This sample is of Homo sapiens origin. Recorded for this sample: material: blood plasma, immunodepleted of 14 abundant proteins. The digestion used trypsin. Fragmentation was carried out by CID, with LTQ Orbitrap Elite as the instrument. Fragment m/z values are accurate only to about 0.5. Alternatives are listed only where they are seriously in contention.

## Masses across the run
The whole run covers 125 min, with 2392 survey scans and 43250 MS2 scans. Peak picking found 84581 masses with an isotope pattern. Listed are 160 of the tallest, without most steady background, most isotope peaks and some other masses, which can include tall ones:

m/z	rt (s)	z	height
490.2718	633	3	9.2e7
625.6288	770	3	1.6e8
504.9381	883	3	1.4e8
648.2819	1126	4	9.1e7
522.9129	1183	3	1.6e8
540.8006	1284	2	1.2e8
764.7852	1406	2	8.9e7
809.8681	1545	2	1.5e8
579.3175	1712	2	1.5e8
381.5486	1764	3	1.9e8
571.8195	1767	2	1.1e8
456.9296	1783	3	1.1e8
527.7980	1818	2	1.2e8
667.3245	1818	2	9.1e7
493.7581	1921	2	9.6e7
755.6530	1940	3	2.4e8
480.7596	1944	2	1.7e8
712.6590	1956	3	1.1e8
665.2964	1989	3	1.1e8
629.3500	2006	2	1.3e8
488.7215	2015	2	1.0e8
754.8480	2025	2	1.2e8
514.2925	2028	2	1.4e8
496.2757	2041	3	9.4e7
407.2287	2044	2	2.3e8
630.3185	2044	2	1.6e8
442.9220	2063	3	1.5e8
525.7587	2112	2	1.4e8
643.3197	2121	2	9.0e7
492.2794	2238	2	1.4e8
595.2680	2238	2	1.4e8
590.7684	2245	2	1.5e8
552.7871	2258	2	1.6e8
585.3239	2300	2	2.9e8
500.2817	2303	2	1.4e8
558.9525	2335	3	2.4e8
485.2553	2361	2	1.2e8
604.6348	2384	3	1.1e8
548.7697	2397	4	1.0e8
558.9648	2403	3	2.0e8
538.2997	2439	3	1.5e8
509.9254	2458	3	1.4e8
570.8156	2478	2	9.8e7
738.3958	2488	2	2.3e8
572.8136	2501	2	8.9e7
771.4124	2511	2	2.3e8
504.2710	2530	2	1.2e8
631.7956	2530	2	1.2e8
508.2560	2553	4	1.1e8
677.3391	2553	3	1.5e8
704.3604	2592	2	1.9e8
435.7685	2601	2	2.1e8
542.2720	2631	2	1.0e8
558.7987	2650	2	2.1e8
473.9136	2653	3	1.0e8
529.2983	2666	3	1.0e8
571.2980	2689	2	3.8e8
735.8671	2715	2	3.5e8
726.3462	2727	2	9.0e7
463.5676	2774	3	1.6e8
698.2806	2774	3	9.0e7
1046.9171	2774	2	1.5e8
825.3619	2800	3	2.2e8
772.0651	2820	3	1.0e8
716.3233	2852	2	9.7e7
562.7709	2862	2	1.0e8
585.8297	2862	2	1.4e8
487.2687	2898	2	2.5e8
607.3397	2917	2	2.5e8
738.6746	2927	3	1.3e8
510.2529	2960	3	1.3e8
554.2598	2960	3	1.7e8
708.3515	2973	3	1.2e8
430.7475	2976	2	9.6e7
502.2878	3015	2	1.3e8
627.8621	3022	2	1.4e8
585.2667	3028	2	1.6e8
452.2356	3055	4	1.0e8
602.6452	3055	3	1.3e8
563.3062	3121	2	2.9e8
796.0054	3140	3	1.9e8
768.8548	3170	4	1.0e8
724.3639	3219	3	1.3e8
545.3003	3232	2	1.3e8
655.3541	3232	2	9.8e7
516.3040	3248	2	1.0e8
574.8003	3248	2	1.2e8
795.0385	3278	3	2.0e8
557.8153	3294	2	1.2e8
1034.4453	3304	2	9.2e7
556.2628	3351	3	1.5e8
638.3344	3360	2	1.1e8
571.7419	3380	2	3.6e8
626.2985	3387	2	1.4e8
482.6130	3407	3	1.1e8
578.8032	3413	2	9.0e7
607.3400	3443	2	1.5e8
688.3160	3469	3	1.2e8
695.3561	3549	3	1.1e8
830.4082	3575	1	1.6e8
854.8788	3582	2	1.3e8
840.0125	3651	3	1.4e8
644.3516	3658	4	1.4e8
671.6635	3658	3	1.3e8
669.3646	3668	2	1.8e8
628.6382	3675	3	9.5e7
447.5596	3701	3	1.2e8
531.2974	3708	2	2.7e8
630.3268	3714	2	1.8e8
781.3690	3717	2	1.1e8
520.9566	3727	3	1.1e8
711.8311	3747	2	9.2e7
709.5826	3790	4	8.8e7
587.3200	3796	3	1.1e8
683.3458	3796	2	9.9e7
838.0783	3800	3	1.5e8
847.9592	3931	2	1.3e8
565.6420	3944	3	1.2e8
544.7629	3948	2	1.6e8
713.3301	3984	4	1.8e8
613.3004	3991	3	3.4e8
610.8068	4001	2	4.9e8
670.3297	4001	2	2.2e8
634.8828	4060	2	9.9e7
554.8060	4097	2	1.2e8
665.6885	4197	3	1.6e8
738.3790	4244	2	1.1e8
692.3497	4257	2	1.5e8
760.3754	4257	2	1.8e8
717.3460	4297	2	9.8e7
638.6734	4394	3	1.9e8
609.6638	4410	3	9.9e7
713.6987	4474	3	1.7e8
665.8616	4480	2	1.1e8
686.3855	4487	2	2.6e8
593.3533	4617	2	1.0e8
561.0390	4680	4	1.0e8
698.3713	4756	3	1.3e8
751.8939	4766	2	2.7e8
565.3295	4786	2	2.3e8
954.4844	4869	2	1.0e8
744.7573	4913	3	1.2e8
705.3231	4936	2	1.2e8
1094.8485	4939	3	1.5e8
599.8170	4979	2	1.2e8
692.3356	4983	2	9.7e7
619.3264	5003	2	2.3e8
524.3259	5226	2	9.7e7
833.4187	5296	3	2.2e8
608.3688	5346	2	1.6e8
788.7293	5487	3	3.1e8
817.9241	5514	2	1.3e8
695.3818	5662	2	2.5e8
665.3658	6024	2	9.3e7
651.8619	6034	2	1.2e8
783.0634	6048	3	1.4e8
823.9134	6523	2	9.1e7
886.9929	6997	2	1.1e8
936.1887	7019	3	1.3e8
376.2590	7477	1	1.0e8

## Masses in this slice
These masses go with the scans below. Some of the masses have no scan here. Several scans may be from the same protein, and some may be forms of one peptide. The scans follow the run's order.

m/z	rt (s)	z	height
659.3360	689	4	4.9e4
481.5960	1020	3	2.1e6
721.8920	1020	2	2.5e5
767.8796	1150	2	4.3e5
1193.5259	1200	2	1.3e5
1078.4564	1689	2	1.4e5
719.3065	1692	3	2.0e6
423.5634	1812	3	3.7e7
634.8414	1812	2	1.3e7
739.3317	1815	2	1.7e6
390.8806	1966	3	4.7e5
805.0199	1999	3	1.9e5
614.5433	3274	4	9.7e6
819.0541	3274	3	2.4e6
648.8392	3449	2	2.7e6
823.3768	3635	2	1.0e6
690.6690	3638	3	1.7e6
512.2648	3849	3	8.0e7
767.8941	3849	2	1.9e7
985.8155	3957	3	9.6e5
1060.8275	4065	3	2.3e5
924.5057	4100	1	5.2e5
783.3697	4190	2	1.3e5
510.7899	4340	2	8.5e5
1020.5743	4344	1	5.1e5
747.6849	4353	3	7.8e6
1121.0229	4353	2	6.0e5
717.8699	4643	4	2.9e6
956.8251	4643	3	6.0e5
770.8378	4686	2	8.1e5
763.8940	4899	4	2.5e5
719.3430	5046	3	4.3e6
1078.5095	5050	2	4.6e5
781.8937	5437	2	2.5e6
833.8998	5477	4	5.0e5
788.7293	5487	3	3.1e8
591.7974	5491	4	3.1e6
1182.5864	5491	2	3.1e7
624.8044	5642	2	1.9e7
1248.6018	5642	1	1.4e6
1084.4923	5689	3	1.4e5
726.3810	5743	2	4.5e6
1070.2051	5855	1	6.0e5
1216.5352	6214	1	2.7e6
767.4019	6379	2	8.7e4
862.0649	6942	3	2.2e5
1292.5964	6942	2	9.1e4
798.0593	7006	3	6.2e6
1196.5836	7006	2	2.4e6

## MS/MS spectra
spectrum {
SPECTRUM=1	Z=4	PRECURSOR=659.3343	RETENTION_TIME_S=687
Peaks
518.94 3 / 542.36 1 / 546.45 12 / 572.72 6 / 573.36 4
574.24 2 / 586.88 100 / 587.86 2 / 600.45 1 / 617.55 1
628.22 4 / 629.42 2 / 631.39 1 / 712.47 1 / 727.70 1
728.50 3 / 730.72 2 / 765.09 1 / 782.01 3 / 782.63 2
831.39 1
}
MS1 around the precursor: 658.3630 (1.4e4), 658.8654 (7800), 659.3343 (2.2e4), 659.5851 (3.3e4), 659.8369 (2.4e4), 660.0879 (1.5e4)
Suggested sequence: no peptide assigned

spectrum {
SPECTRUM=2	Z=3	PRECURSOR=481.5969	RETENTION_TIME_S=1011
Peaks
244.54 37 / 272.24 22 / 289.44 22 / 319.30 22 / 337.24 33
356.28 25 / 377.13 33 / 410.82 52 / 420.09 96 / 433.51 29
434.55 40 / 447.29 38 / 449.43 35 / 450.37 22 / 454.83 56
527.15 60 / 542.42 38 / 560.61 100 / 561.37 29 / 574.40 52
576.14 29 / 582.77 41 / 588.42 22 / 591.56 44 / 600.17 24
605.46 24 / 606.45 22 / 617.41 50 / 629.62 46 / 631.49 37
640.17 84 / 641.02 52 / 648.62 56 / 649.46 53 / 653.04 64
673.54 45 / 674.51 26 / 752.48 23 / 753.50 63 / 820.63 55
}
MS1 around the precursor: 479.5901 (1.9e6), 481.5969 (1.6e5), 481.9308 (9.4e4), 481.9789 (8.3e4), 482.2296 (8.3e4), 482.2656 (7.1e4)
Suggested sequence: QGHNSVFLIKGDK (confidence 99%)
Protein: Hemopexin (HPX, P02790)
Assignments: y3 at 319.30 | y6^2 at 337.24 | y7^2 at 410.82 | y4 at 447.29 | y5 at 560.61 | b11^2 at 591.56 | b6-H2O at 605.46 | y11^2 at 629.62 | y6 at 673.54 | y6 iso1 at 674.51 | b7-H2O at 752.48 | y7 at 820.63

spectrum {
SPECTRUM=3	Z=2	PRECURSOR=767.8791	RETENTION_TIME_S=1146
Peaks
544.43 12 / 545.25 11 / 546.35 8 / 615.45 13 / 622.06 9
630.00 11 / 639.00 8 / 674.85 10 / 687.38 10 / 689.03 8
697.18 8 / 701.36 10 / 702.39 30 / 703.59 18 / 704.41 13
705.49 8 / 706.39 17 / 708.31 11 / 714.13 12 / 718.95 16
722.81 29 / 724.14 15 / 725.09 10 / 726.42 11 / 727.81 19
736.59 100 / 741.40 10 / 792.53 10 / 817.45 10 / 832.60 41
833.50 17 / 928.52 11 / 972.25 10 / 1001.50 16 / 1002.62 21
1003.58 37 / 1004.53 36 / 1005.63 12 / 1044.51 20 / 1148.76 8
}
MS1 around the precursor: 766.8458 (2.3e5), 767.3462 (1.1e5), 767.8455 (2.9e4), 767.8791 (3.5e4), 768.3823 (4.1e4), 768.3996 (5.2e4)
Suggested sequence: SGGAFAVQDPNDKTK (confidence 70%)
Protein: Complement C1s subcomponent (C1S, P09871), if the peptide is right
Assignments: b8-NH3 at 701.36 | y6 at 702.39 | y7 at 817.45 | y9 or b11 at 1044.51

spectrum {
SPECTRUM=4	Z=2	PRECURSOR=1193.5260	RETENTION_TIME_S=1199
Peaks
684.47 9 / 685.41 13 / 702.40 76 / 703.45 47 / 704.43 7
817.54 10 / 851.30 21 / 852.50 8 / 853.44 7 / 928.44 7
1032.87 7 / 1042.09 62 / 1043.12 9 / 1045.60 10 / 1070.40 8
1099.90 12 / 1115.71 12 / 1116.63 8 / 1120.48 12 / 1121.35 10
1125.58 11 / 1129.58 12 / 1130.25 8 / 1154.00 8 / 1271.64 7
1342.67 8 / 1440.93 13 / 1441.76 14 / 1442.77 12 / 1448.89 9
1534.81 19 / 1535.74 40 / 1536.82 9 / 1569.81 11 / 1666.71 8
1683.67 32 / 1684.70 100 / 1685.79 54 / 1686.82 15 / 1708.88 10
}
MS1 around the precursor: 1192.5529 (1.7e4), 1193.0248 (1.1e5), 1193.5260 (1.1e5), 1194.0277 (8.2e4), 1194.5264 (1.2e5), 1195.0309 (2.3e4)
Suggested sequence: GMDSC[Carbamidomethyl]KGDSGGAFAVQ[Deamidated]DPNDKTK (confidence 65%); else GMDSC[Carbamidomethyl]KGDSGGAFAVQDPN[Deamidated]DKTK (confidence 5%)
The peaks do not settle the modification site.
Protein: Complement C1s subcomponent (C1S, P09871), if the peptide is right
Assignments, assuming the first: y6-H2O at 684.47 | y6-NH3 at 685.41 | y6 at 702.40 | y7 at 817.54 | b8 at 851.30 | y8-H2O at 928.44 | y20^2 at 1042.09 | y9 at 1045.60 | y21^2 at 1099.90 | b22^2 at 1120.48 | y14 at 1448.89 | y15 at 1535.74 | y15 iso1 at 1536.82 | b16 at 1569.81 | b17-H2O at 1666.71 | b17 at 1684.70 | b17 iso1 at 1685.79

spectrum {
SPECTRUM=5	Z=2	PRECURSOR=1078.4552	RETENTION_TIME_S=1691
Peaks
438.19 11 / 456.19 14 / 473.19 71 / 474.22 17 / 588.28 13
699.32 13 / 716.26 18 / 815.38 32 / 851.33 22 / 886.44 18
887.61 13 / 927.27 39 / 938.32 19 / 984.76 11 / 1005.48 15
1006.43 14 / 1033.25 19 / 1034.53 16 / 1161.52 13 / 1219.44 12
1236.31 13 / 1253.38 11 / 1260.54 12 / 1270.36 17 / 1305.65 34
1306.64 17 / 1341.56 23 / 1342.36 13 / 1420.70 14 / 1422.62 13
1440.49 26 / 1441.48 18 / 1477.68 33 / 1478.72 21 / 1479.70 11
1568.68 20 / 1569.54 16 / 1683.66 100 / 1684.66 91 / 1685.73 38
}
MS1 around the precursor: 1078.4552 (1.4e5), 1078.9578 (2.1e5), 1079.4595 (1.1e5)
Suggested sequence: GMDSC[Carbamidomethyl]KGDSGGAFAVQDPNDK (confidence 99%)
Protein: Complement C1s subcomponent (C1S, P09871)
Assignments: y4-NH3 at 456.19 | y4 at 473.19 | y4 iso1 at 474.22 | y5 at 588.28 | y6-NH3 at 699.32 | y6 at 716.26 | y7 at 815.38 | b8 at 851.33 | y8 at 886.44 | y8 iso1 at 887.61 | y18^2 at 927.27 | b9 at 938.32 | b20^2 at 1005.48 | y11 at 1161.52 | b13-NH3 at 1253.38 | b13 at 1270.36 | y13 at 1305.65 | y13 iso1 at 1306.64 | b14 at 1341.56 | b14 iso1 at 1342.36 | y14 at 1420.70 | b15-H2O at 1422.62 | b15 at 1440.49 | b15 iso1 at 1441.48 | y15 at 1477.68 | y15 iso1 at 1478.72 | b16 at 1568.68 | b16 iso1 at 1569.54 | b17 at 1683.66 | b17 iso1 at 1684.66

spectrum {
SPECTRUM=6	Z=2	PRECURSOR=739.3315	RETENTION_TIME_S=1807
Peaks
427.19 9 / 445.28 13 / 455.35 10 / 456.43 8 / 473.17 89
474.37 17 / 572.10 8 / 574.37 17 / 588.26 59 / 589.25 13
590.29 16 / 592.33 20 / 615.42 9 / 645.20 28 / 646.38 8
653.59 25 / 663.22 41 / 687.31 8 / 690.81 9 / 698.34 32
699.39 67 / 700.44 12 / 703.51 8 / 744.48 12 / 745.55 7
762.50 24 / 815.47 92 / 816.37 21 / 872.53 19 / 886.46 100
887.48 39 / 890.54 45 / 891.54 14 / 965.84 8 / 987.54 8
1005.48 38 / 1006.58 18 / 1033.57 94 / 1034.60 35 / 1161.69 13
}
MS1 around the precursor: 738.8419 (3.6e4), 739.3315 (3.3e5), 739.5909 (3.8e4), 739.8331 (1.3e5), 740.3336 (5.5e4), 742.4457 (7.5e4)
Relative to scan 5, this peptide measures about 678.25 Da lighter. Shared peaks include scan 5's y4, y5, y7, y8 and y11. Shifted by that mass: scan 5's b13 to 592.33 (b7 here), b14 to 663.22 (b8 here), b15 to 762.50 (b9 here), b16 to 890.54 (b10 here), b17 to 1005.48 (b11 here).
Suggested sequence: GDSGGAFAVQDPNDK (confidence 99%)
Protein: Complement C1s subcomponent (C1S, P09871)
Assignments: b6-H2O at 427.19 | b6 at 445.28 | y4-H2O at 455.35 | y4 at 473.17 | b7-H2O at 574.37 | y5 at 588.26 | y5 iso1 at 589.25 | b7 at 592.33 | y13^2 at 653.59 | b8 at 663.22 | y6-H2O at 698.34 | y6-NH3 at 699.39 | y6-NH3 iso1 at 700.44 | b9-H2O at 744.48 | b9-H2O iso1 at 745.55 | b9 at 762.50 | y7 at 815.47 | y7 iso1 at 816.37 | b10-H2O at 872.53 | y8 at 886.46 | y8 iso1 at 887.48 | b10 at 890.54 | b10 iso1 at 891.54 | b11-H2O at 987.54 | b11 at 1005.48 | b11 iso1 at 1006.58 | y9 at 1033.57 | y9 iso1 at 1034.60 | y11 at 1161.69

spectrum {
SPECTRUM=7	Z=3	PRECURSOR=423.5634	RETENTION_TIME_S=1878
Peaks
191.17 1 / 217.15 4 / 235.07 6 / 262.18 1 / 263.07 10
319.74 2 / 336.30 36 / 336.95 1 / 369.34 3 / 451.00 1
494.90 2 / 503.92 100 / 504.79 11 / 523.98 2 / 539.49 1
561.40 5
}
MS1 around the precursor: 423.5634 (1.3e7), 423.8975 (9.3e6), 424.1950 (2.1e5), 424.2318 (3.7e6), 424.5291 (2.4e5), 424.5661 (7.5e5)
Suggested sequence: FDPVRGEVPPR (confidence 99%)
Protein: Hemopexin (HPX, P02790)
Assignments: a2 at 235.07 | b2 at 263.07 | y9^3 at 336.30 | y3 at 369.34 | y9^2 at 503.92 | y10^2 at 561.40

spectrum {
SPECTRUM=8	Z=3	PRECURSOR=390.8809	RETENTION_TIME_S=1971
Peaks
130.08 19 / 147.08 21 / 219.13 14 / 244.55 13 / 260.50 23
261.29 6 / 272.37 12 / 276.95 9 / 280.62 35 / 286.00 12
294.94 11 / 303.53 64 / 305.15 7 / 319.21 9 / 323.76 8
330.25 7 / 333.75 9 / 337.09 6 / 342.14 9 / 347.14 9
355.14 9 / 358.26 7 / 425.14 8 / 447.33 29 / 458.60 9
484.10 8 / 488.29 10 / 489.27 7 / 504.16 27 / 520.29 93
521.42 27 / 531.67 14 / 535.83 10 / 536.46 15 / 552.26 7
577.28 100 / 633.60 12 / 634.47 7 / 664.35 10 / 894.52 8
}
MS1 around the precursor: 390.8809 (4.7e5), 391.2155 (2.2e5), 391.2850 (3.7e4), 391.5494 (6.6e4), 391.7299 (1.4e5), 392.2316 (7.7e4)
Suggested sequence: QGHNS[Formyl]VFLIK (confidence 70%); else [Formyl]-QGHNSVFLIK (confidence 20%)
The peaks do not settle the modification site.
Protein: Hemopexin (HPX, P02790)
Assignments, assuming the first: y1-NH3 at 130.08 | y1 at 147.08 | b4^2 at 219.13 | b5^2 at 276.95 | b3-H2O at 305.15 | y7^2 at 425.14 | b8-H2O^2 at 447.33 | y8-H2O^2 at 484.10 | y4 at 520.29 | y4 iso1 at 521.42 | b5 at 552.26

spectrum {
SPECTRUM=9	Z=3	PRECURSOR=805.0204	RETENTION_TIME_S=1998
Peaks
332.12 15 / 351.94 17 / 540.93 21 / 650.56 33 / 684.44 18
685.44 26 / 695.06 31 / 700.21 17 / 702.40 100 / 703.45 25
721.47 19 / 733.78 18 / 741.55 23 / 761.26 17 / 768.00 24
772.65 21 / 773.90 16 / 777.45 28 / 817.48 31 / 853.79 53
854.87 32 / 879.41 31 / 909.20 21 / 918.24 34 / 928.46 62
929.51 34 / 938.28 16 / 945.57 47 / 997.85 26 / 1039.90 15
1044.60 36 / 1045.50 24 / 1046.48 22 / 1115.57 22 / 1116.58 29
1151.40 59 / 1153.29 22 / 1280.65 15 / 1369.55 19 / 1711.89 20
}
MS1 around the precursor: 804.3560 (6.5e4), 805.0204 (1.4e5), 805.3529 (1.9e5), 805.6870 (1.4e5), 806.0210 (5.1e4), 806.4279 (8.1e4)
Suggested sequence: [Formyl]-GMDSC[Carbamidomethyl]KGDSGGAFAVQDPNDKTK (confidence 90%)
Protein: Complement C1s subcomponent (C1S, P09871)
Assignments: b3 at 332.12 | y6^2 at 351.94 | b11^2 at 540.93 | y6-H2O at 684.44 | b14^2 or y6-NH3 at 685.44 | y20^3 at 695.06 | y6 at 702.40 | y6 iso1 at 703.45 | y15^2 at 768.00 | y7 at 817.48 | y17^2 at 853.79 | b8 at 879.41 | y18-H2O^2 at 909.20 | y18^2 at 918.24 | y8-NH3 at 928.46 | y8-NH3 iso1 at 929.51 | y8 at 945.57 | y19^2 at 997.85 | y9 at 1044.60 | y9 iso1 at 1045.50 | y10 at 1115.57 | b12 at 1151.40 | b14 at 1369.55

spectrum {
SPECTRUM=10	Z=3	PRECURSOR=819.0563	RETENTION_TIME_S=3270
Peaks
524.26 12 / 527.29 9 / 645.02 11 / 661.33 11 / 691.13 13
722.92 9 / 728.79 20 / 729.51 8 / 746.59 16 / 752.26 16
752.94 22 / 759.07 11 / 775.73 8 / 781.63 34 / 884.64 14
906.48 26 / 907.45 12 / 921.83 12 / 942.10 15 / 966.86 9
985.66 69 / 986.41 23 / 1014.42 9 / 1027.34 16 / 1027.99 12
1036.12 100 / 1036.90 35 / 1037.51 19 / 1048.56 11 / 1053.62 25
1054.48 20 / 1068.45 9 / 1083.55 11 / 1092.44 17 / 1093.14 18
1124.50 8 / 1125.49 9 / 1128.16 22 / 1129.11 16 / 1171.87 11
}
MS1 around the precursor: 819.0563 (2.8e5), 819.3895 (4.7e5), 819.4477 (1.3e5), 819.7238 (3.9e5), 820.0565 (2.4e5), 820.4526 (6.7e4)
Suggested sequence: LSALTSDNHGATYAFSGTHYWR (confidence 99%)
Protein: Hemopexin (HPX, P02790)
Assignments: y3 at 524.26 | y8^2 at 527.29 | y4 at 661.33 | y13^2 at 759.07 | b15^2 or y21-H2O^3 at 775.73 | y21^3 at 781.63 | y15^2 at 884.64 | y7 at 906.48 | y7 iso1 at 907.45 | y16^2 at 942.10 | b19^2 at 966.86 | y17^2 at 985.66 | y18^2 at 1036.12 | y8 at 1053.62 | y8 iso1 at 1054.48 | y19^2 at 1092.44 | y9 at 1124.50 | y20^2 at 1128.16 | y21^2 at 1171.87

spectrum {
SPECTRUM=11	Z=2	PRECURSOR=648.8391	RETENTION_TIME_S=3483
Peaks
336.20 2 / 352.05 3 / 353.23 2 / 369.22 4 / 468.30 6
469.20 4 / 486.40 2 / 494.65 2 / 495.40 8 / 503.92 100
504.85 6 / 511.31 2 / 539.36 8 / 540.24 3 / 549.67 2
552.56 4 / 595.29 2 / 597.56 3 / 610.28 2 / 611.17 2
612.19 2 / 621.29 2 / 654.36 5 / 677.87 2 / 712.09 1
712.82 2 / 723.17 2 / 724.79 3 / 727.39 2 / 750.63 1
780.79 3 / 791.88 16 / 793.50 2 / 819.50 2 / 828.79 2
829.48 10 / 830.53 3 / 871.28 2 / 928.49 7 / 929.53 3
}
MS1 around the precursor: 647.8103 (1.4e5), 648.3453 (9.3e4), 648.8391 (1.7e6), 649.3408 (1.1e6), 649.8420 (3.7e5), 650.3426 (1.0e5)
Suggested sequence: [Formyl]-FDPVRGEVPPR (confidence 80%)
Protein: Hemopexin (HPX, P02790), if the peptide is right
Assignments: y3 at 369.22 | y4 at 468.30 | y9^2 at 503.92 | y6 at 654.36 | y7-NH3 at 793.50 | b7 at 829.48 | b7 iso1 at 830.53 | b8 at 928.49 | b8 iso1 at 929.53

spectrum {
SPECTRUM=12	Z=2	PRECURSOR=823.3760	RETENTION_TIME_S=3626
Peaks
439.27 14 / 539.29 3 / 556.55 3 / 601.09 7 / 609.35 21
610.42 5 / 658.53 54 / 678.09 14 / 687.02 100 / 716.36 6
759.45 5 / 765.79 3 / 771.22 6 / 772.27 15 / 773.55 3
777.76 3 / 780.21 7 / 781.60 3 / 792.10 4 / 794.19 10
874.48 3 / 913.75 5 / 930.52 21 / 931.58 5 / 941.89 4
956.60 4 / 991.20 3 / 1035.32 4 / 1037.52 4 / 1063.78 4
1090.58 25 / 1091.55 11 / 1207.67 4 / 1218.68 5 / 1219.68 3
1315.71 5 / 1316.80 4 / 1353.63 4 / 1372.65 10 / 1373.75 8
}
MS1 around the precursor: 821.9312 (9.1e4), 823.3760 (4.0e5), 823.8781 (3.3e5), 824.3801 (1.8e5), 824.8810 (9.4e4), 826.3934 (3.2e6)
Suggested sequence: SWGPQC[Carbamidomethyl]GTYGLYTR (confidence 99%)
Protein: Complement C1s subcomponent (C1S, P09871)
Assignments: y3 at 439.27 | b5-NH3 at 539.29 | y5 at 609.35 | y5 iso1 at 610.42 | y11^2 at 658.53 | y12-H2O^2 at 678.09 | y12^2 at 687.02 | b6 at 716.36 | y6 at 772.27 | b8 at 874.48 | y8 at 930.52 | y8 iso1 at 931.58 | b9 at 1037.52 | y9 at 1090.58 | y9 iso1 at 1091.55 | b11 at 1207.67 | y10 at 1218.68 | y10 iso1 at 1219.68 | y11 at 1315.71 | y11 iso1 at 1316.80 | b12-NH3 at 1353.63 | y12 at 1372.65 | y12 iso1 at 1373.75

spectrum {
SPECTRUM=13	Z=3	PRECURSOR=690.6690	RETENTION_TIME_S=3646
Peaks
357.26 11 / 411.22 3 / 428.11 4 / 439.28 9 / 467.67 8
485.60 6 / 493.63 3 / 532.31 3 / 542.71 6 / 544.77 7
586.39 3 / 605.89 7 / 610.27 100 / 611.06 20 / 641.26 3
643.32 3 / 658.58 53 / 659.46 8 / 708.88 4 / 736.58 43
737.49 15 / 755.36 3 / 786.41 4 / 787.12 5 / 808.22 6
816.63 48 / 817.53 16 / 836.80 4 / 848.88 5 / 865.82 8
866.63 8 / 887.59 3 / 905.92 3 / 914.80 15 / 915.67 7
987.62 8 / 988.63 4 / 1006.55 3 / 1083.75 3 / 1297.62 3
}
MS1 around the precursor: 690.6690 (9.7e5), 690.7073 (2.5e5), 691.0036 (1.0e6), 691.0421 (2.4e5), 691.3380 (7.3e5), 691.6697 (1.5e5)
Suggested sequence: C[Pyro-carbamidomethyl]VPVC[Carbamidomethyl]GVPREPFEEKQR (confidence 75%)
Protein: Complement C1s subcomponent (C1S, P09871), if the peptide is right
Assignments: a4 at 411.22 | b4 at 439.28 | y7^2 at 467.67 | y13^3 at 544.77 | y9^2 or y15^3 at 610.27 | y10^2 at 658.58 | y12^2 at 736.58 | b7 at 755.36 | y13^2 at 816.63 | y14^2 at 865.82 | y15^2 at 914.80 | y10-H2O at 1297.62

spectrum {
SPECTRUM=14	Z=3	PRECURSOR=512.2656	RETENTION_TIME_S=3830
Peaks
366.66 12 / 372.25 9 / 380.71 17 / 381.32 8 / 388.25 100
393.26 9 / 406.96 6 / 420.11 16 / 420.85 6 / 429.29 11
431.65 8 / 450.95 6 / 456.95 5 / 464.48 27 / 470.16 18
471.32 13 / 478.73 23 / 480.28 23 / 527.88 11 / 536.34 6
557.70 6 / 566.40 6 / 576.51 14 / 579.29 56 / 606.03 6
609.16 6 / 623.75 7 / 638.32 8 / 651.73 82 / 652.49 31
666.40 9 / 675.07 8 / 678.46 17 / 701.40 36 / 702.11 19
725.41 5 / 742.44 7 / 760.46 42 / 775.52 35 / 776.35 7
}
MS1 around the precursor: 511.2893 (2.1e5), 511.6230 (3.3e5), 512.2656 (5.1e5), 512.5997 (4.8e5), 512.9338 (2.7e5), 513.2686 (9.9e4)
Suggested sequence: WKNFPSPVDAAFR (confidence 99%)
Protein: Hemopexin (HPX, P02790)
Assignments: b6^2 at 380.71 | y7^2 at 388.25 | y3 at 393.26 | b3 or b7^2 at 429.29 | y4 at 464.48 | b8^2 at 478.73 | y9^2 at 480.28 | b9^2 at 536.34 | b4 at 576.51 | y5 at 579.29 | y12^2 at 675.07 | y6 at 678.46 | b6-H2O at 742.44 | b6 at 760.46 | y7 at 775.52 | y7 iso1 at 776.35

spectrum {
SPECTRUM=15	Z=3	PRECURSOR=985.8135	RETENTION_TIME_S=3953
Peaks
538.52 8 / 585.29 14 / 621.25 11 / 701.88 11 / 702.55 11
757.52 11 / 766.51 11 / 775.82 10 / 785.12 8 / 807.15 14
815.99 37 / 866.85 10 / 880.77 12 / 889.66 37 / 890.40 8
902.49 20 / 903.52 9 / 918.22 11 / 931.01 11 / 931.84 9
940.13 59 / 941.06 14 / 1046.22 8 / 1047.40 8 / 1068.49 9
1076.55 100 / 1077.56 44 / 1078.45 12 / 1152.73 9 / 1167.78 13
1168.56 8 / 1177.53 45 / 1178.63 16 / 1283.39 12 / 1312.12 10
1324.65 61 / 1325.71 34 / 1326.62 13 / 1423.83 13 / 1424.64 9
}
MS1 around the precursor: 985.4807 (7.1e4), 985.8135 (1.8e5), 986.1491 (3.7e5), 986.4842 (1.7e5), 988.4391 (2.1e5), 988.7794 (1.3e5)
Suggested sequence: EVKVEKPTADAEAYVFTPNMIC[Carbamidomethyl]AGGEK selected as M+1 (confidence 85%); else EVKVEKPTADAEAYVFTPN[Deamidated]MIC[Carbamidomethyl]AGGEK (confidence 5%)
The extra dalton could be deamidation or an isotope peak.
Protein: Complement C1s subcomponent (C1S, P09871)
Assignments, assuming the first: b5 at 585.29 | y6 at 621.25 | b14-H2O^2 at 757.52 | b14^2 at 766.51 | b15-H2O^2 at 807.15 | b15^2 at 815.99 | y24^3 at 866.85 | b16^2 at 889.66 | b17^2 at 940.13 | y10 at 1076.55 | y10 iso1 at 1077.56 | b21^2 at 1167.78 | y11 at 1177.53 | y11 iso1 at 1178.63 | b23^2 at 1283.39 | b24^2 at 1312.12 | y12 at 1324.65 | y12 iso1 at 1325.71 | y13 at 1423.83 | y13 iso1 at 1424.64

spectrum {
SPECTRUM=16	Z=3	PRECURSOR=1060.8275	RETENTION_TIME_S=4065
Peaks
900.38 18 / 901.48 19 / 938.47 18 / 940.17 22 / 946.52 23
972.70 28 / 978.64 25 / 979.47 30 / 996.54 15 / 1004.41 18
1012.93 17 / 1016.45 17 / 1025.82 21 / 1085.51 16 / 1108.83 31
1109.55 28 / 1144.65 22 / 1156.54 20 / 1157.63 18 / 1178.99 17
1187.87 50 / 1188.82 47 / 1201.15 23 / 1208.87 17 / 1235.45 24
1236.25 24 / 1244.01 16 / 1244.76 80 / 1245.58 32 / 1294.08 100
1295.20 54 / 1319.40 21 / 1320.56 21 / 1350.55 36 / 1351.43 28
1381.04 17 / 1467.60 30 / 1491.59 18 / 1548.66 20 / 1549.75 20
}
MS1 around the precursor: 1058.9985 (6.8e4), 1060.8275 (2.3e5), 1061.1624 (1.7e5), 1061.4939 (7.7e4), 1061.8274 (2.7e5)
Suggested sequence: C[Carbamidomethyl]SPHLVLSALTSDNHGATYAFSGTHYW[Dioxidation]R (confidence 80%)
Protein: Hemopexin (HPX, P02790), if the peptide is right
Assignments: y15^2 at 900.38 | y7 at 938.47 | y26^3 at 978.64 | b19^2 at 1012.93 | y8 at 1085.51 | y19^2 at 1108.83 | y9 at 1156.54 | y21^2 at 1187.87 | y22^2 at 1244.01 | b24^2 at 1244.76 | y23^2 at 1294.08 | y10 at 1319.40 | y10 iso1 at 1320.56 | y24^2 at 1350.55 | y26^2 at 1467.60 | y12 at 1491.59 | y13 at 1548.66 | y13 iso1 at 1549.75

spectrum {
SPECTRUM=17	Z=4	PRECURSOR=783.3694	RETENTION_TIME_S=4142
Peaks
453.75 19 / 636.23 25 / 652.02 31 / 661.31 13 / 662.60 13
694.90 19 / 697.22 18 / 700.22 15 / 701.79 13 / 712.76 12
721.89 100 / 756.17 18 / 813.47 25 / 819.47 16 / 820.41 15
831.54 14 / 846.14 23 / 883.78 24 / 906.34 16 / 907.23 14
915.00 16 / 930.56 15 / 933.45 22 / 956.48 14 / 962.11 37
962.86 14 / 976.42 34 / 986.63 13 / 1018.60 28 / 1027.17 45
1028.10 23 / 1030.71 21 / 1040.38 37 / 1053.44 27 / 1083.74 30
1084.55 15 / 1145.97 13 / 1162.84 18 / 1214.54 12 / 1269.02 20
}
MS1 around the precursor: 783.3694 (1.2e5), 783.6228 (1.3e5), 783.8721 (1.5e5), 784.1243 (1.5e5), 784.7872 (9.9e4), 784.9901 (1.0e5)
Suggested sequence: C[Carbamidomethyl]SPHLVLSALTSD[Dehydrated]NHGATYAFSGTHYWR (confidence 20%); else C[Carbamidomethyl]SPHLVLSALTS[Dehydrated]DNHGATYAFSGTHYWR (confidence 10%); else C[Carbamidomethyl]SPHLVLSALTSDNHGAT[Dehydrated]YAFSGTHYWR (confidence 5%)
The peaks do not settle the modification site.
Protein: Hemopexin (HPX, P02790), if the peptide is right
Assignments, assuming the first: y7^2 at 453.75 | y4 at 661.31 | y11^2 at 694.90 | y6 at 819.47 | y23^3 at 846.14 | y7 at 906.34 | y26^3 at 962.11 | y17^2 at 976.42 | y18^2 at 1027.17 | y8 at 1053.44 | y19^2 at 1083.74 | y21^2 at 1162.84 | y23^2 at 1269.02

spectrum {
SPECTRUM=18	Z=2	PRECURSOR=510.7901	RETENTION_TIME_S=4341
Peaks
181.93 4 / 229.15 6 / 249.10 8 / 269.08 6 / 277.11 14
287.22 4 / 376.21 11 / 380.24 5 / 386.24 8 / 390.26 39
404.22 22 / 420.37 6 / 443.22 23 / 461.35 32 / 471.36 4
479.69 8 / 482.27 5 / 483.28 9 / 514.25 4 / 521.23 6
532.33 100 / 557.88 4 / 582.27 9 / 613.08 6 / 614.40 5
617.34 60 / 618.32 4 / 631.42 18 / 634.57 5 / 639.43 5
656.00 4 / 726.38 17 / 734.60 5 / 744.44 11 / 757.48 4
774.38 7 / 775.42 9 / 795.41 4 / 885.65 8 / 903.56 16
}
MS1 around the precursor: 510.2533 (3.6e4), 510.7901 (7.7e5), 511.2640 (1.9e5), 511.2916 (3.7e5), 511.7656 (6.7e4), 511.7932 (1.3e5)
Suggested sequence: LYLVQGTQV (confidence 99%)
Protein: Hemopexin (HPX, P02790)
Assignments: y2-NH3 at 229.15 | a2 at 249.10 | b2 at 277.11 | y4-H2O at 386.24 | b3 at 390.26 | y4 at 404.22 | a4 at 461.35 | b4-H2O at 471.36 | y5-H2O at 514.25 | y5 at 532.33 | y6-NH3 at 614.40 | b5 at 617.34 | b5 iso1 at 618.32 | y6 at 631.42 | y7-H2O at 726.38 | y7 at 744.44 | b7-H2O at 757.48 | b7 at 775.42 | b8 at 903.56

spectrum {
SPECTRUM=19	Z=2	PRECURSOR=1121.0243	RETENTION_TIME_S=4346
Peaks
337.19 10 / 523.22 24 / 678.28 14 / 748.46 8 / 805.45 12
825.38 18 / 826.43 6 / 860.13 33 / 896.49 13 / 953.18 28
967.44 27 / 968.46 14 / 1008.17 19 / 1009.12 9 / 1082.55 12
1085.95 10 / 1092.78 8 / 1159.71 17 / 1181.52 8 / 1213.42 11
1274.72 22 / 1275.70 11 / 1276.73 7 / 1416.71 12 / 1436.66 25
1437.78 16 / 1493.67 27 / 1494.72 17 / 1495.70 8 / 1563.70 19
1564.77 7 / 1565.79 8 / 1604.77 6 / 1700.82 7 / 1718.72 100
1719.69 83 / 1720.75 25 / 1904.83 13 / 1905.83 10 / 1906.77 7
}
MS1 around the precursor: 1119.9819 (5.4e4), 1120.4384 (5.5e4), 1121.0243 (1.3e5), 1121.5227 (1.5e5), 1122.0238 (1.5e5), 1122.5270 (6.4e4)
Suggested sequence: AHQWPQGPSAVDAAFSWEEK (confidence 99%)
Protein: Hemopexin (HPX, P02790)
Assignments: b3 at 337.19 | b4 at 523.22 | y5 at 678.28 | b6 at 748.46 | b7 at 805.45 | y6 at 825.38 | y6 iso1 at 826.43 | y16^2 at 860.13 | y7 at 896.49 | y17^2 at 953.18 | y8 at 967.44 | y8 iso1 at 968.46 | y18-H2O^2 at 1008.17 | y9 at 1082.55 | y19^2 at 1085.95 | b11 at 1159.71 | y10 at 1181.52 | b12 at 1274.72 | b12 iso1 at 1275.70 | b14 at 1416.71 | y13 at 1436.66 | y13 iso1 at 1437.78 | y14 at 1493.67 | y14 iso1 at 1494.72 | b15 at 1563.70 | b15 iso1 at 1564.77 | y15-NH3 at 1604.77 | y16-H2O at 1700.82 | y16 at 1718.72 | y16 iso1 at 1719.69 | y17 at 1904.83 | y17 iso1 at 1905.83

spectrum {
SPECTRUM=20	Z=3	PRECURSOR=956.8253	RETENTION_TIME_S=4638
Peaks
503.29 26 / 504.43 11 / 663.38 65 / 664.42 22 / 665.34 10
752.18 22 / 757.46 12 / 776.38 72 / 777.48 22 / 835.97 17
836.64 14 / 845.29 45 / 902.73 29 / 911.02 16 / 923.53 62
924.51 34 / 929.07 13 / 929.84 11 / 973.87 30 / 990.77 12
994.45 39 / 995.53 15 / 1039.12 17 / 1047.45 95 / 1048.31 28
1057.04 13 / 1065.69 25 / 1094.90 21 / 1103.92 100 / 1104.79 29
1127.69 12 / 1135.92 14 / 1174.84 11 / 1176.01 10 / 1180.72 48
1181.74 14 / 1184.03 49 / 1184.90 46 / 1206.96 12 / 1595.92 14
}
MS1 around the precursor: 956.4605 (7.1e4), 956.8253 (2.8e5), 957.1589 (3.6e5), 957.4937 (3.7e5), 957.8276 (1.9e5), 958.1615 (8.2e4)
Suggested sequence: LEKEVGTPHGIILDSVDAAFIC[Carbamidomethyl]PGSSR (confidence 90%)
Protein: Hemopexin (HPX, P02790)
Assignments: y5 at 503.29 | y5 iso1 at 504.43 | y6 at 663.38 | y6 iso1 at 664.42 | b14^2 at 752.18 | b7 at 757.46 | y7 at 776.38 | y7 iso1 at 777.48 | b16-H2O^2 at 835.97 | b16^2 at 845.29 | b17^2 at 902.73 | y17^2 at 911.02 | y8 at 923.53 | y8 iso1 at 924.51 | b18-H2O^2 at 929.07 | b19^2 at 973.87 | y9 at 994.45 | y9 iso1 at 995.53 | b20^2 at 1047.45 | y10 at 1065.69 | b21-H2O^2 at 1094.90 | b21^2 at 1103.92 | y22^2 at 1135.92 | b22-H2O^2 at 1174.84 | y11 at 1180.72 | y11 iso1 at 1181.74 | b22^2 at 1184.03

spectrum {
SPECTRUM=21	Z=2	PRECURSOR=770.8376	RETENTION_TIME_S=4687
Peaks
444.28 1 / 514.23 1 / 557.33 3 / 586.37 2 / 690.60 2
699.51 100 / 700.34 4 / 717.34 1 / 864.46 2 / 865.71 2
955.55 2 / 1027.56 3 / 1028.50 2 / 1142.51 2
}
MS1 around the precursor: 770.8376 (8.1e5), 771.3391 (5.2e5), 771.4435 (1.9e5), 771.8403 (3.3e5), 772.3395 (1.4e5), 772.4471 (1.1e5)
Suggested sequence: [Formyl]-DVRDYFMPC[Carbamidomethyl]PGR (confidence 90%)
Protein: Hemopexin (HPX, P02790)
Assignments: y5 at 586.37 | y11^2 at 699.51 | b7 at 955.55 | y8 at 1027.56 | y8 iso1 at 1028.50

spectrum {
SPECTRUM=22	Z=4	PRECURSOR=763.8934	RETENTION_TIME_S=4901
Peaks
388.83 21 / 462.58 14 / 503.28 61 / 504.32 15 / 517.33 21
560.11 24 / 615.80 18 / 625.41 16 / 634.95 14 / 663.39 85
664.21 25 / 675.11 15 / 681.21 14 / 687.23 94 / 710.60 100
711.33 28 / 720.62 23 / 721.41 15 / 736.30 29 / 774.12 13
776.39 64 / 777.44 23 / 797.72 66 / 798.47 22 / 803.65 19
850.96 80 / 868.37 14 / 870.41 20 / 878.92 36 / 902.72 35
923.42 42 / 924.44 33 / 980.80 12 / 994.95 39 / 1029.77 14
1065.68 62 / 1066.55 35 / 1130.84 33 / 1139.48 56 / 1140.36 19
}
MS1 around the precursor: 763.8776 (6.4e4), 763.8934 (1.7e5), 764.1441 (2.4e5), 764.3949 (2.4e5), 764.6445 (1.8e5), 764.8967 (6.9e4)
Suggested sequence: [Formyl]-RLEKEVGTPHGIILDSVDAAFIC[Carbamidomethyl]PGSSR (confidence 25%); else RLEKEVGTPHGIILDS[Formyl]VDAAFIC[Carbamidomethyl]PGSSR (confidence 5%)
The peaks do not settle the modification site.
Protein: Hemopexin (HPX, P02790), if the peptide is right
Assignments, assuming the first: y7^2 at 388.83 | y8^2 or b8-H2O^2 at 462.58 | y5 at 503.28 | y5 iso1 at 504.32 | b17^3 at 625.41 | y6 at 663.39 | y6 iso1 at 664.21 | b19^3 at 687.23 | y7 at 776.39 | y7 iso1 at 777.44 | b22^3 or y15^2 at 797.72 | b23^3 at 850.96 | y8 at 923.42 | b18^2 at 994.95 | y10 or b20^2 at 1065.68 | b21^2 at 1139.48

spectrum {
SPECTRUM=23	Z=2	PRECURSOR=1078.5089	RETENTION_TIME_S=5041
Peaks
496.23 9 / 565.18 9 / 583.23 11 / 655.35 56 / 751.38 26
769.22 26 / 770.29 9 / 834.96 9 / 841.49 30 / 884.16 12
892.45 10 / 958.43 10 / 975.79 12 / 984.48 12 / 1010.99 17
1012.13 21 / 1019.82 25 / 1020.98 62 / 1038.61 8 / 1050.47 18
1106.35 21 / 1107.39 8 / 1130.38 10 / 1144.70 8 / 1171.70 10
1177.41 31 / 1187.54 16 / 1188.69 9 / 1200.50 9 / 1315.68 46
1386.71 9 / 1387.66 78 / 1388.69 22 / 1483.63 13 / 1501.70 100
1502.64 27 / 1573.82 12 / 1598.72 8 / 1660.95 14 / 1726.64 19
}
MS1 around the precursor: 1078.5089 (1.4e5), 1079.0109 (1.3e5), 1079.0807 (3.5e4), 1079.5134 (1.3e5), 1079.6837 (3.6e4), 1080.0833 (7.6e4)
Suggested sequence: DGWHSWPIAHQWPQGPSAV (confidence 99%)
Protein: Hemopexin (HPX, P02790)
Assignments: b4 at 496.23 | b5-H2O at 565.18 | b5 at 583.23 | y7 at 655.35 | b6-H2O at 751.38 | b6 at 769.22 | b6 iso1 at 770.29 | y8 at 841.49 | b15^2 at 892.45 | b17^2 at 984.48 | y18^2 at 1020.98 | b9 at 1050.47 | y10 at 1106.35 | y10 iso1 at 1107.39 | y11 at 1177.41 | b10 at 1187.54 | b10 iso1 at 1188.69 | b11 at 1315.68 | y13 at 1387.66 | y13 iso1 at 1388.69 | b12-H2O at 1483.63 | b12 at 1501.70 | b12 iso1 at 1502.64 | y14 at 1573.82 | b13 at 1598.72 | y15 at 1660.95 | b14 at 1726.64

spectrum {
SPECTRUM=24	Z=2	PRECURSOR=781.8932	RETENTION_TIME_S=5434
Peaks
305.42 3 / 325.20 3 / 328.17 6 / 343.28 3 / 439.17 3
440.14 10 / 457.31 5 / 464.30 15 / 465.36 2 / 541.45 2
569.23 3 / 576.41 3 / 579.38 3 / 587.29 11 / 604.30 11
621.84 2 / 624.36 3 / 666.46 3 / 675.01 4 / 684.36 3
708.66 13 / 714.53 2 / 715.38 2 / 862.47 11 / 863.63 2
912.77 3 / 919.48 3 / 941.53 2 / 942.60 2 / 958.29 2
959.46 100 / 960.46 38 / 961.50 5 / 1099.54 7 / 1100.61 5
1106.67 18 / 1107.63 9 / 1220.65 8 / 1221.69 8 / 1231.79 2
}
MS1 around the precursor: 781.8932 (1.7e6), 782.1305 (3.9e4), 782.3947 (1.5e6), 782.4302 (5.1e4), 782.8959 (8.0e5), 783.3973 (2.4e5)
Relative to scan 14, the neutral mass is about 28.00 Da heavier. Shared peaks include that scan's y4, y5 and y12^2. Moved by the same mass: that scan's b4 to 604.30.
Suggested sequence: [Formyl]-WKNFPSPVDAAFR (confidence 85%)
Protein: Hemopexin (HPX, P02790)
Assignments: b2-H2O at 325.20 | b2 at 343.28 | b3-H2O at 439.17 | b3-NH3 at 440.14 | b3 at 457.31 | y4 at 464.30 | y4 iso1 at 465.36 | a4 at 576.41 | y5 at 579.38 | b4-NH3 at 587.29 | b4 at 604.30 | y12^2 at 675.01 | b5-NH3 at 684.36 | y8 at 862.47 | y8 iso1 at 863.63 | y9-H2O at 941.53 | y9 at 959.46 | y9 iso1 at 960.46 | b9 at 1099.54 | b9 iso1 at 1100.61 | y10 at 1106.67 | y10 iso1 at 1107.63 | y11 at 1220.65

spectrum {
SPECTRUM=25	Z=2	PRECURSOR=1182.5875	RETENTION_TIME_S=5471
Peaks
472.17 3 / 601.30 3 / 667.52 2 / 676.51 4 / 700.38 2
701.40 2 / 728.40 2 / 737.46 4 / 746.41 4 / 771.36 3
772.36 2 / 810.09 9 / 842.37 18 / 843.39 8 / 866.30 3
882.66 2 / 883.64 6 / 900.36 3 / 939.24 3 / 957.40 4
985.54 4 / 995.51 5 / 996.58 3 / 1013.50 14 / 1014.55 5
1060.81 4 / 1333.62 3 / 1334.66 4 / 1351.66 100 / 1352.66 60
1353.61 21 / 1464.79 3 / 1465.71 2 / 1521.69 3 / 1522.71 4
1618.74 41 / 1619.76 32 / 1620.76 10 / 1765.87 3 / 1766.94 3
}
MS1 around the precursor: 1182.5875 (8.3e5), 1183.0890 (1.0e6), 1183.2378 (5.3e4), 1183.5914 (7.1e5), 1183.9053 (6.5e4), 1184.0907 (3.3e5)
Suggested sequence: LLQDEFPGIPSPLDAAVEC[Carbamidomethyl]HR (confidence 99%)
Protein: Hemopexin (HPX, P02790)
Assignments: y3 at 472.17 | y4 at 601.30 | y12^2 at 676.51 | y5 at 700.38 | b6-H2O at 728.40 | b6 at 746.41 | y6 at 771.36 | y15^2 at 810.09 | y7 at 842.37 | b7 at 843.39 | b8 at 900.36 | y8 at 957.40 | a9 at 985.54 | b9-H2O at 995.51 | b9 at 1013.50 | b9 iso1 at 1014.55 | y12-H2O at 1333.62 | y12-NH3 at 1334.66 | y12 at 1351.66 | y12 iso1 at 1352.66 | y13 at 1464.79 | y13 iso1 at 1465.71 | y14 at 1521.69 | b14 at 1522.71 | y15 at 1618.74 | y15 iso1 at 1619.76 | y16 at 1765.87 | y16 iso1 at 1766.94

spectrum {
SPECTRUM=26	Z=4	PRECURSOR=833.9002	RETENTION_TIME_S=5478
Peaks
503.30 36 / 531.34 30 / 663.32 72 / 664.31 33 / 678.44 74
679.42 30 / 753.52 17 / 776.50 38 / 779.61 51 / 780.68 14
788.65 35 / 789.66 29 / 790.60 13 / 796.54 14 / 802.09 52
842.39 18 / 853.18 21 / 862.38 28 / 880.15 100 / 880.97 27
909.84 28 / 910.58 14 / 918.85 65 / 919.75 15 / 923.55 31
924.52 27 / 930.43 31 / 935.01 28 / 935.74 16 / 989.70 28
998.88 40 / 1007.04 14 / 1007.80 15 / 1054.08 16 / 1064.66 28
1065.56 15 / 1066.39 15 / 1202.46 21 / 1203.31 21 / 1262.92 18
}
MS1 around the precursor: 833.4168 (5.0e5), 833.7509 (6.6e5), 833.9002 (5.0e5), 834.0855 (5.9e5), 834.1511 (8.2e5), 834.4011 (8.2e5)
Suggested sequence: C[Carbamidomethyl]QPVDC[Carbamidomethyl]GIPESIENGKVEDPESTLFGSVIR (confidence 60%)
Protein: Complement C1s subcomponent (C1S, P09871), if the peptide is right
Assignments: y5 at 531.34 | y6 at 678.44 | y6 iso1 at 679.42 | y22^3 at 802.09 | b8 at 930.43 | b18^2 at 1007.04 | b19^2 at 1064.66 | y22^2 at 1202.46

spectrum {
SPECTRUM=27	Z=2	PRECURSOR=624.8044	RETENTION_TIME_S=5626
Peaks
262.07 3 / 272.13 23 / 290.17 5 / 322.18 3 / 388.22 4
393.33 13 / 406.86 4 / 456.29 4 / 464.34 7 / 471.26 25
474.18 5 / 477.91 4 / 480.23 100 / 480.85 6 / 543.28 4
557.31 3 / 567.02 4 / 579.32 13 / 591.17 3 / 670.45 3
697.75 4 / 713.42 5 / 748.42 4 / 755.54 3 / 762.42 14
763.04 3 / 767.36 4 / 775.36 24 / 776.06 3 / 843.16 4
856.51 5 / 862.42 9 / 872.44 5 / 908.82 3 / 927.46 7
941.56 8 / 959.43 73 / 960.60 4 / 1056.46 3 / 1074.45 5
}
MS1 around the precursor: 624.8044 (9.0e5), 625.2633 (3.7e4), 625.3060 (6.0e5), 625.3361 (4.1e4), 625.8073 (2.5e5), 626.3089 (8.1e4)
Against scan 24, the neutral mass is about 314.18 Da lighter. Recurring here: that scan's y4, y5, y8 and y9. Shifted by that mass: that scan's b4 to 290.17 (b2 here).
Suggested sequence: [Formyl]-NFPSPVDAAFR (confidence 85%)
Protein: Hemopexin (HPX, P02790)
Assignments: a2 at 262.07 | b2-H2O at 272.13 | b2 at 290.17 | y2 at 322.18 | y7^2 at 388.22 | y3 at 393.33 | b4-H2O at 456.29 | y4 at 464.34 | y9-H2O^2 at 471.26 | b4 at 474.18 | y9^2 at 480.23 | a5 at 543.28 | y5 at 579.32 | b6 at 670.45 | b7-H2O at 767.36 | y7 at 775.36 | b8 at 856.51 | y8 at 862.42 | b9 at 927.46 | y9-H2O at 941.56 | y9 at 959.43 | y9 iso1 at 960.60 | b10-H2O at 1056.46 | b10 at 1074.45

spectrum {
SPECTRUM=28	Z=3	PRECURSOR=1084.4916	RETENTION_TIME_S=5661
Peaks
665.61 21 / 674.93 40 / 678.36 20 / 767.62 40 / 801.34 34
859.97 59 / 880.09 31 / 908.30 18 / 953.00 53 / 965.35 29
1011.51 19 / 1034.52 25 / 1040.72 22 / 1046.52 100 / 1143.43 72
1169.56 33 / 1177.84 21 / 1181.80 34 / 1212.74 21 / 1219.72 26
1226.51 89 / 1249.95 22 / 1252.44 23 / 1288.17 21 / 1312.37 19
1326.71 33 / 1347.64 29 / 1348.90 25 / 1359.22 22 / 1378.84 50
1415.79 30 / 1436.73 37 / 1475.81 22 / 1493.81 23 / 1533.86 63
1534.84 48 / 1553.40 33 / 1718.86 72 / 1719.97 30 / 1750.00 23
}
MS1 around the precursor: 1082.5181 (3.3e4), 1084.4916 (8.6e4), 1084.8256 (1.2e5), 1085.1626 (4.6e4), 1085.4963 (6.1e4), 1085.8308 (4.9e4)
Against scan 19, this peptide measures about 1010.42 Da heavier. The peaks in common include that scan's y5, y10, y13, y14, y16, y16^2 and y17^2. Moved by the same mass: that scan's b3 to 1347.64 (b11 here), b4 to 1533.86 (b12 here).
Suggested sequence: DGWHSW[Dioxidation]PIAHQWPQGPSAVDAAFSWEEK (confidence 75%); else DGW[Dioxidation]HSWPIAHQWPQGPSAVDAAFSWEEK (confidence 10%)
The peaks do not settle the modification site.
Protein: Hemopexin (HPX, P02790)
Assignments, assuming the first: y5 at 678.36 | b12^2 at 767.62 | b6 at 801.34 | y16^2 at 859.97 | b14^2 at 880.09 | b15^2 at 908.30 | y17^2 at 953.00 | y25^3 at 965.35 | b8 at 1011.51 | y27^3 at 1046.52 | b20^2 at 1143.43 | y21^2 at 1177.84 | y10 at 1181.80 | b10 at 1219.72 | y22^2 at 1226.51 | b11 at 1347.64 | y24^2 at 1378.84 | y13 at 1436.73 | y14 at 1493.81 | b12 at 1533.86 | b12 iso1 at 1534.84 | b27^2 at 1553.40 | y16 at 1718.86 | y16 iso1 at 1719.97

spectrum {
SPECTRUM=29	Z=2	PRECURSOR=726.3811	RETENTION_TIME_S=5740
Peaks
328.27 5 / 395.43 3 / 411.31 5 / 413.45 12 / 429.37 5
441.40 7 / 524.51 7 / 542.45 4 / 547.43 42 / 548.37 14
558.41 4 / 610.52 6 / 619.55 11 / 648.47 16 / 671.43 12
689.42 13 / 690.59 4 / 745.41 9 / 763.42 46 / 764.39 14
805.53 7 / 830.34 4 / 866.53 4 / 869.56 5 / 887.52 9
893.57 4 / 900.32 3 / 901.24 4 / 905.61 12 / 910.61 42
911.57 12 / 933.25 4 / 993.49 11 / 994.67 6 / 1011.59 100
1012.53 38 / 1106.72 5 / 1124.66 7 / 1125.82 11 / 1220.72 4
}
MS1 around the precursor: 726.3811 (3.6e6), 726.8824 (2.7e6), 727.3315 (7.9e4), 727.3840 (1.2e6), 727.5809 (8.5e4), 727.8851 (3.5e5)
Suggested sequence: VDLITFDTPFAGR (confidence 99%)
Protein: Biotinidase (BTD, P43251)
Assignments: b3 at 328.27 | a4 at 413.45 | b4 at 441.40 | b5-H2O at 524.51 | b5 at 542.45 | y5 at 547.43 | y5 iso1 at 548.37 | y11-H2O^2 at 610.52 | y11^2 at 619.55 | y6 at 648.47 | b6-H2O at 671.43 | b6 at 689.42 | b6 iso1 at 690.59 | y7-H2O at 745.41 | y7 at 763.42 | y7 iso1 at 764.39 | b8-H2O at 887.52 | y8-NH3 at 893.57 | b8 at 905.61 | y8 at 910.61 | y8 iso1 at 911.57 | y9-H2O at 993.49 | y9 at 1011.59 | y9 iso1 at 1012.53 | y10-H2O at 1106.72 | y10 at 1124.66

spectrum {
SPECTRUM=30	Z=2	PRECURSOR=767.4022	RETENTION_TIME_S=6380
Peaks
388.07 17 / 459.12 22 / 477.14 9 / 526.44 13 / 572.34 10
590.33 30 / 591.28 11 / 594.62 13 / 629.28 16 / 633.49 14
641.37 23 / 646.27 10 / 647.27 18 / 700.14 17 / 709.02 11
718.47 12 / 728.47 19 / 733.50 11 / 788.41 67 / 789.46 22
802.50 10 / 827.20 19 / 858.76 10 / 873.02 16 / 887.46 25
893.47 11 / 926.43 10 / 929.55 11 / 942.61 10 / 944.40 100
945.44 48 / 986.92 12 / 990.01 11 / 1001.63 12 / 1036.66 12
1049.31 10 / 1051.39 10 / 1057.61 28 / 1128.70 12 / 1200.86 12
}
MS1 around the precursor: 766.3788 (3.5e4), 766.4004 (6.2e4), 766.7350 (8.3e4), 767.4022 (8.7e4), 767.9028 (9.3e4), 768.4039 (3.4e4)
Suggested sequence: ELYALGVFDGLHTV (confidence 99%)
Protein: Biotinidase (BTD, P43251)
Assignments: b4 at 477.14 | y5 at 526.44 | b5-H2O at 572.34 | b5 at 590.33 | b5 iso1 at 591.28 | b6-H2O at 629.28 | y6 at 641.37 | b6 at 647.27 | b13^2 at 709.02 | a7 at 718.47 | b7-H2O at 728.47 | y7 at 788.41 | y7 iso1 at 789.46 | y8 at 887.46 | b8 at 893.47 | y9 at 944.40 | y9 iso1 at 945.44 | y10 at 1057.61 | y11 at 1128.70

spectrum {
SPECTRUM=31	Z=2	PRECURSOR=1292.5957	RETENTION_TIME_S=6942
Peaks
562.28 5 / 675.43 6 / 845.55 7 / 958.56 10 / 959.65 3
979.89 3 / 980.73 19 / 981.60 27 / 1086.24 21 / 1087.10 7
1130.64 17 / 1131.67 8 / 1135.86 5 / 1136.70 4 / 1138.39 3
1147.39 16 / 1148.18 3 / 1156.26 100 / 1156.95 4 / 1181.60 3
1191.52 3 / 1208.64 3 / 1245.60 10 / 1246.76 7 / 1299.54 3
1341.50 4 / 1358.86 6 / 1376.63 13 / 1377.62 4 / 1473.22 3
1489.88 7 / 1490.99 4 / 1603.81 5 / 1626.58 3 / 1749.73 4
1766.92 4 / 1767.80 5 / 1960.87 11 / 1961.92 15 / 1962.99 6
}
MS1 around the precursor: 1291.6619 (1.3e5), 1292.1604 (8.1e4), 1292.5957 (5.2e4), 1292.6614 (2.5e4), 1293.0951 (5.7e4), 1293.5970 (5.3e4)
Suggested sequence: C[Carbamidomethyl]LPGTSSDYNLMDGDLGLISGWGR (confidence 90%)
Protein: Complement C1s subcomponent (C1S, P09871)
Assignments: y5 at 562.28 | y6 at 675.43 | y8 at 845.55 | y9 at 958.56 | y9 iso1 at 959.65 | b9 at 981.60 | y11 at 1130.64 | y11 iso1 at 1131.67 | y22^2 at 1156.26 | b11-NH3 at 1191.52 | b11 at 1208.64 | y12 at 1245.60 | y12 iso1 at 1246.76 | y13 at 1376.63 | y13 iso1 at 1377.62 | y14 at 1489.88 | y14 iso1 at 1490.99 | y15 at 1603.81 | b15 at 1626.58 | y16 at 1766.92 | y16 iso1 at 1767.80

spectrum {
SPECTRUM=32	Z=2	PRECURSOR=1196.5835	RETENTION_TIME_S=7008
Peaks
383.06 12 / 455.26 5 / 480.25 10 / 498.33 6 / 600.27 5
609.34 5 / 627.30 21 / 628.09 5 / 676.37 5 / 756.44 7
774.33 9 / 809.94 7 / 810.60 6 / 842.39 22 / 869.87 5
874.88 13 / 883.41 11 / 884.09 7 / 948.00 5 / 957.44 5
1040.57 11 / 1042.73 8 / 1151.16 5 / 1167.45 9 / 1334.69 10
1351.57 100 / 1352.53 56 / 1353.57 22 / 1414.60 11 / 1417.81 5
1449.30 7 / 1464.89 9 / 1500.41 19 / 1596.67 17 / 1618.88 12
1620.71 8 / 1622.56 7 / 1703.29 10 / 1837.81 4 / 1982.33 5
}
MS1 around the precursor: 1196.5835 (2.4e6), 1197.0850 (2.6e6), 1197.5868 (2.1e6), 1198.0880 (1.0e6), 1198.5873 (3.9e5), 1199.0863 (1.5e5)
Compared with scan 25, the neutral mass is about 27.99 Da heavier. Recurring here: that scan's y7, y8, y12, y12^2, y13, y15 and y15^2. Shifted by that mass: scan 25's b6 to 774.33.
Suggested sequence: [Formyl]-LLQDEFPGIPSPLDAAVEC[Carbamidomethyl]HR (confidence 85%)
Protein: Hemopexin (HPX, P02790)
Assignments: b3 at 383.06 | y3-NH3 at 455.26 | b4-H2O at 480.25 | b4 at 498.33 | b5-H2O at 609.34 | b5 at 627.30 | y12^2 at 676.37 | b6-H2O at 756.44 | b6 at 774.33 | y15^2 at 809.94 | y7 at 842.39 | y16-H2O^2 or y16-NH3^2 at 874.88 | y16^2 at 883.41 | y17^2 at 948.00 | y8 at 957.44 | y10 at 1167.45 | y12-NH3 at 1334.69 | y12 at 1351.57 | y12 iso1 at 1352.53 | b13-H2O at 1417.81 | y13 at 1464.89 | y15 at 1618.88

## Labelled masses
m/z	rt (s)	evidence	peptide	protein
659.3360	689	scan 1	not assigned	-
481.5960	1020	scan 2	QGHNSVFLIKGDK	HPX
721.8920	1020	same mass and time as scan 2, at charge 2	QGHNSVFLIKGDK	HPX
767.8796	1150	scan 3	SGGAFAVQDPNDKTK (uncertain)	C1S, if the peptide is right
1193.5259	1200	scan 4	GMDSC[Carbamidomethyl]KGDSGGAFAVQ[Deamidated]DPNDKTK (uncertain)	C1S, if the peptide is right
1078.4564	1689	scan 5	GMDSC[Carbamidomethyl]KGDSGGAFAVQDPNDK	C1S
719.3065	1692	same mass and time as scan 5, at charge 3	GMDSC[Carbamidomethyl]KGDSGGAFAVQDPNDK	C1S
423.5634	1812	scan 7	FDPVRGEVPPR	HPX
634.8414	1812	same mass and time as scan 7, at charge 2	FDPVRGEVPPR	HPX
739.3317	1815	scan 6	GDSGGAFAVQDPNDK	C1S
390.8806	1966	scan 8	QGHNS[Formyl]VFLIK (site uncertain)	HPX
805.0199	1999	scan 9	[Formyl]-GMDSC[Carbamidomethyl]KGDSGGAFAVQDPNDKTK	C1S
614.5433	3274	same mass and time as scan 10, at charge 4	LSALTSDNHGATYAFSGTHYWR	HPX
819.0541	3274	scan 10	LSALTSDNHGATYAFSGTHYWR	HPX
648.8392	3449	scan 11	[Formyl]-FDPVRGEVPPR (uncertain)	HPX, if the peptide is right
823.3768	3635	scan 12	SWGPQC[Carbamidomethyl]GTYGLYTR	C1S
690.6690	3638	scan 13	C[Pyro-carbamidomethyl]VPVC[Carbamidomethyl]GVPREPFEEKQR (uncertain)	C1S, if the peptide is right
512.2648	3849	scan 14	WKNFPSPVDAAFR	HPX
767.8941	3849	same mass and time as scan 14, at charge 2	WKNFPSPVDAAFR	HPX
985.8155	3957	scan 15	EVKVEKPTADAEAYVFTPNMIC[Carbamidomethyl]AGGEK selected as M+1	C1S
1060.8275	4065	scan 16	C[Carbamidomethyl]SPHLVLSALTSDNHGATYAFSGTHYW[Dioxidation]R (uncertain)	HPX, if the peptide is right
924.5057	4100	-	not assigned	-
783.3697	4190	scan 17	C[Carbamidomethyl]SPHLVLSALTSD[Dehydrated]NHGATYAFSGTHYWR (only a guess)	HPX, if the peptide is right
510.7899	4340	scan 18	LYLVQGTQV	HPX
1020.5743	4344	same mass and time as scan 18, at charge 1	LYLVQGTQV	HPX
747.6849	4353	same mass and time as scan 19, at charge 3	AHQWPQGPSAVDAAFSWEEK	HPX
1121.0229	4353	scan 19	AHQWPQGPSAVDAAFSWEEK	HPX
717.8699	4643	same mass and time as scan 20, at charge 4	LEKEVGTPHGIILDSVDAAFIC[Carbamidomethyl]PGSSR	HPX
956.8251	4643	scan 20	LEKEVGTPHGIILDSVDAAFIC[Carbamidomethyl]PGSSR	HPX
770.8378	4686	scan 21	[Formyl]-DVRDYFMPC[Carbamidomethyl]PGR	HPX
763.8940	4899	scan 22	[Formyl]-RLEKEVGTPHGIILDSVDAAFIC[Carbamidomethyl]PGSSR (only a guess)	HPX, if the peptide is right
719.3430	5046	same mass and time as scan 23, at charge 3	DGWHSWPIAHQWPQGPSAV	HPX
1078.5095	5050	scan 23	DGWHSWPIAHQWPQGPSAV	HPX
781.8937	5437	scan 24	[Formyl]-WKNFPSPVDAAFR	HPX
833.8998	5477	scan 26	C[Carbamidomethyl]QPVDC[Carbamidomethyl]GIPESIENGKVEDPESTLFGSVIR (uncertain)	C1S, if the peptide is right
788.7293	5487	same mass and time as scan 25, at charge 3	LLQDEFPGIPSPLDAAVEC[Carbamidomethyl]HR	HPX
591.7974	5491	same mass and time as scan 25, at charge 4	LLQDEFPGIPSPLDAAVEC[Carbamidomethyl]HR	HPX
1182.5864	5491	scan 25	LLQDEFPGIPSPLDAAVEC[Carbamidomethyl]HR	HPX
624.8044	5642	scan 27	[Formyl]-NFPSPVDAAFR	HPX
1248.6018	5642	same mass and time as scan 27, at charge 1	[Formyl]-NFPSPVDAAFR	HPX
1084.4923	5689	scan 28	DGWHSW[Dioxidation]PIAHQWPQGPSAVDAAFSWEEK (site uncertain)	HPX
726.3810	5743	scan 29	VDLITFDTPFAGR	BTD
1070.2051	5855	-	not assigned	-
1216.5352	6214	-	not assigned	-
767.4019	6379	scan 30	ELYALGVFDGLHTV	BTD
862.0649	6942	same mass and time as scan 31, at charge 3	C[Carbamidomethyl]LPGTSSDYNLMDGDLGLISGWGR	C1S
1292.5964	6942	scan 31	C[Carbamidomethyl]LPGTSSDYNLMDGDLGLISGWGR	C1S
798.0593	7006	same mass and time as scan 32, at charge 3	[Formyl]-LLQDEFPGIPSPLDAAVEC[Carbamidomethyl]HR	HPX
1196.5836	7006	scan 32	[Formyl]-LLQDEFPGIPSPLDAAVEC[Carbamidomethyl]HR	HPX

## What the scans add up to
- Scans 2, 7, 8, 10, 14, 18, 19, 20, 21, 23, 24, 25, 27, 28 and 32: 13 peptides of Hemopexin (HPX, P02790). These scans cover residues 90-115, 131-151, 209-219, 223-234, 263-284, 290-326 and 345-371 of its 462 residues. Scans 11, 16, 17 and 22 may belong here too.
- Scans 5, 6, 9, 12, 15 and 31: 6 peptides of Complement C1s subcomponent (C1S, P09871). These scans cover residues 549-572, 597-646 and 654-667 of its 688 residues. Scans 3, 4, 13 and 26 may belong here too.
- Scans 29 and 30: 2 peptides of Biotinidase (BTD, P43251). These scans cover residues 227-239 and 436-449 of its 543 residues.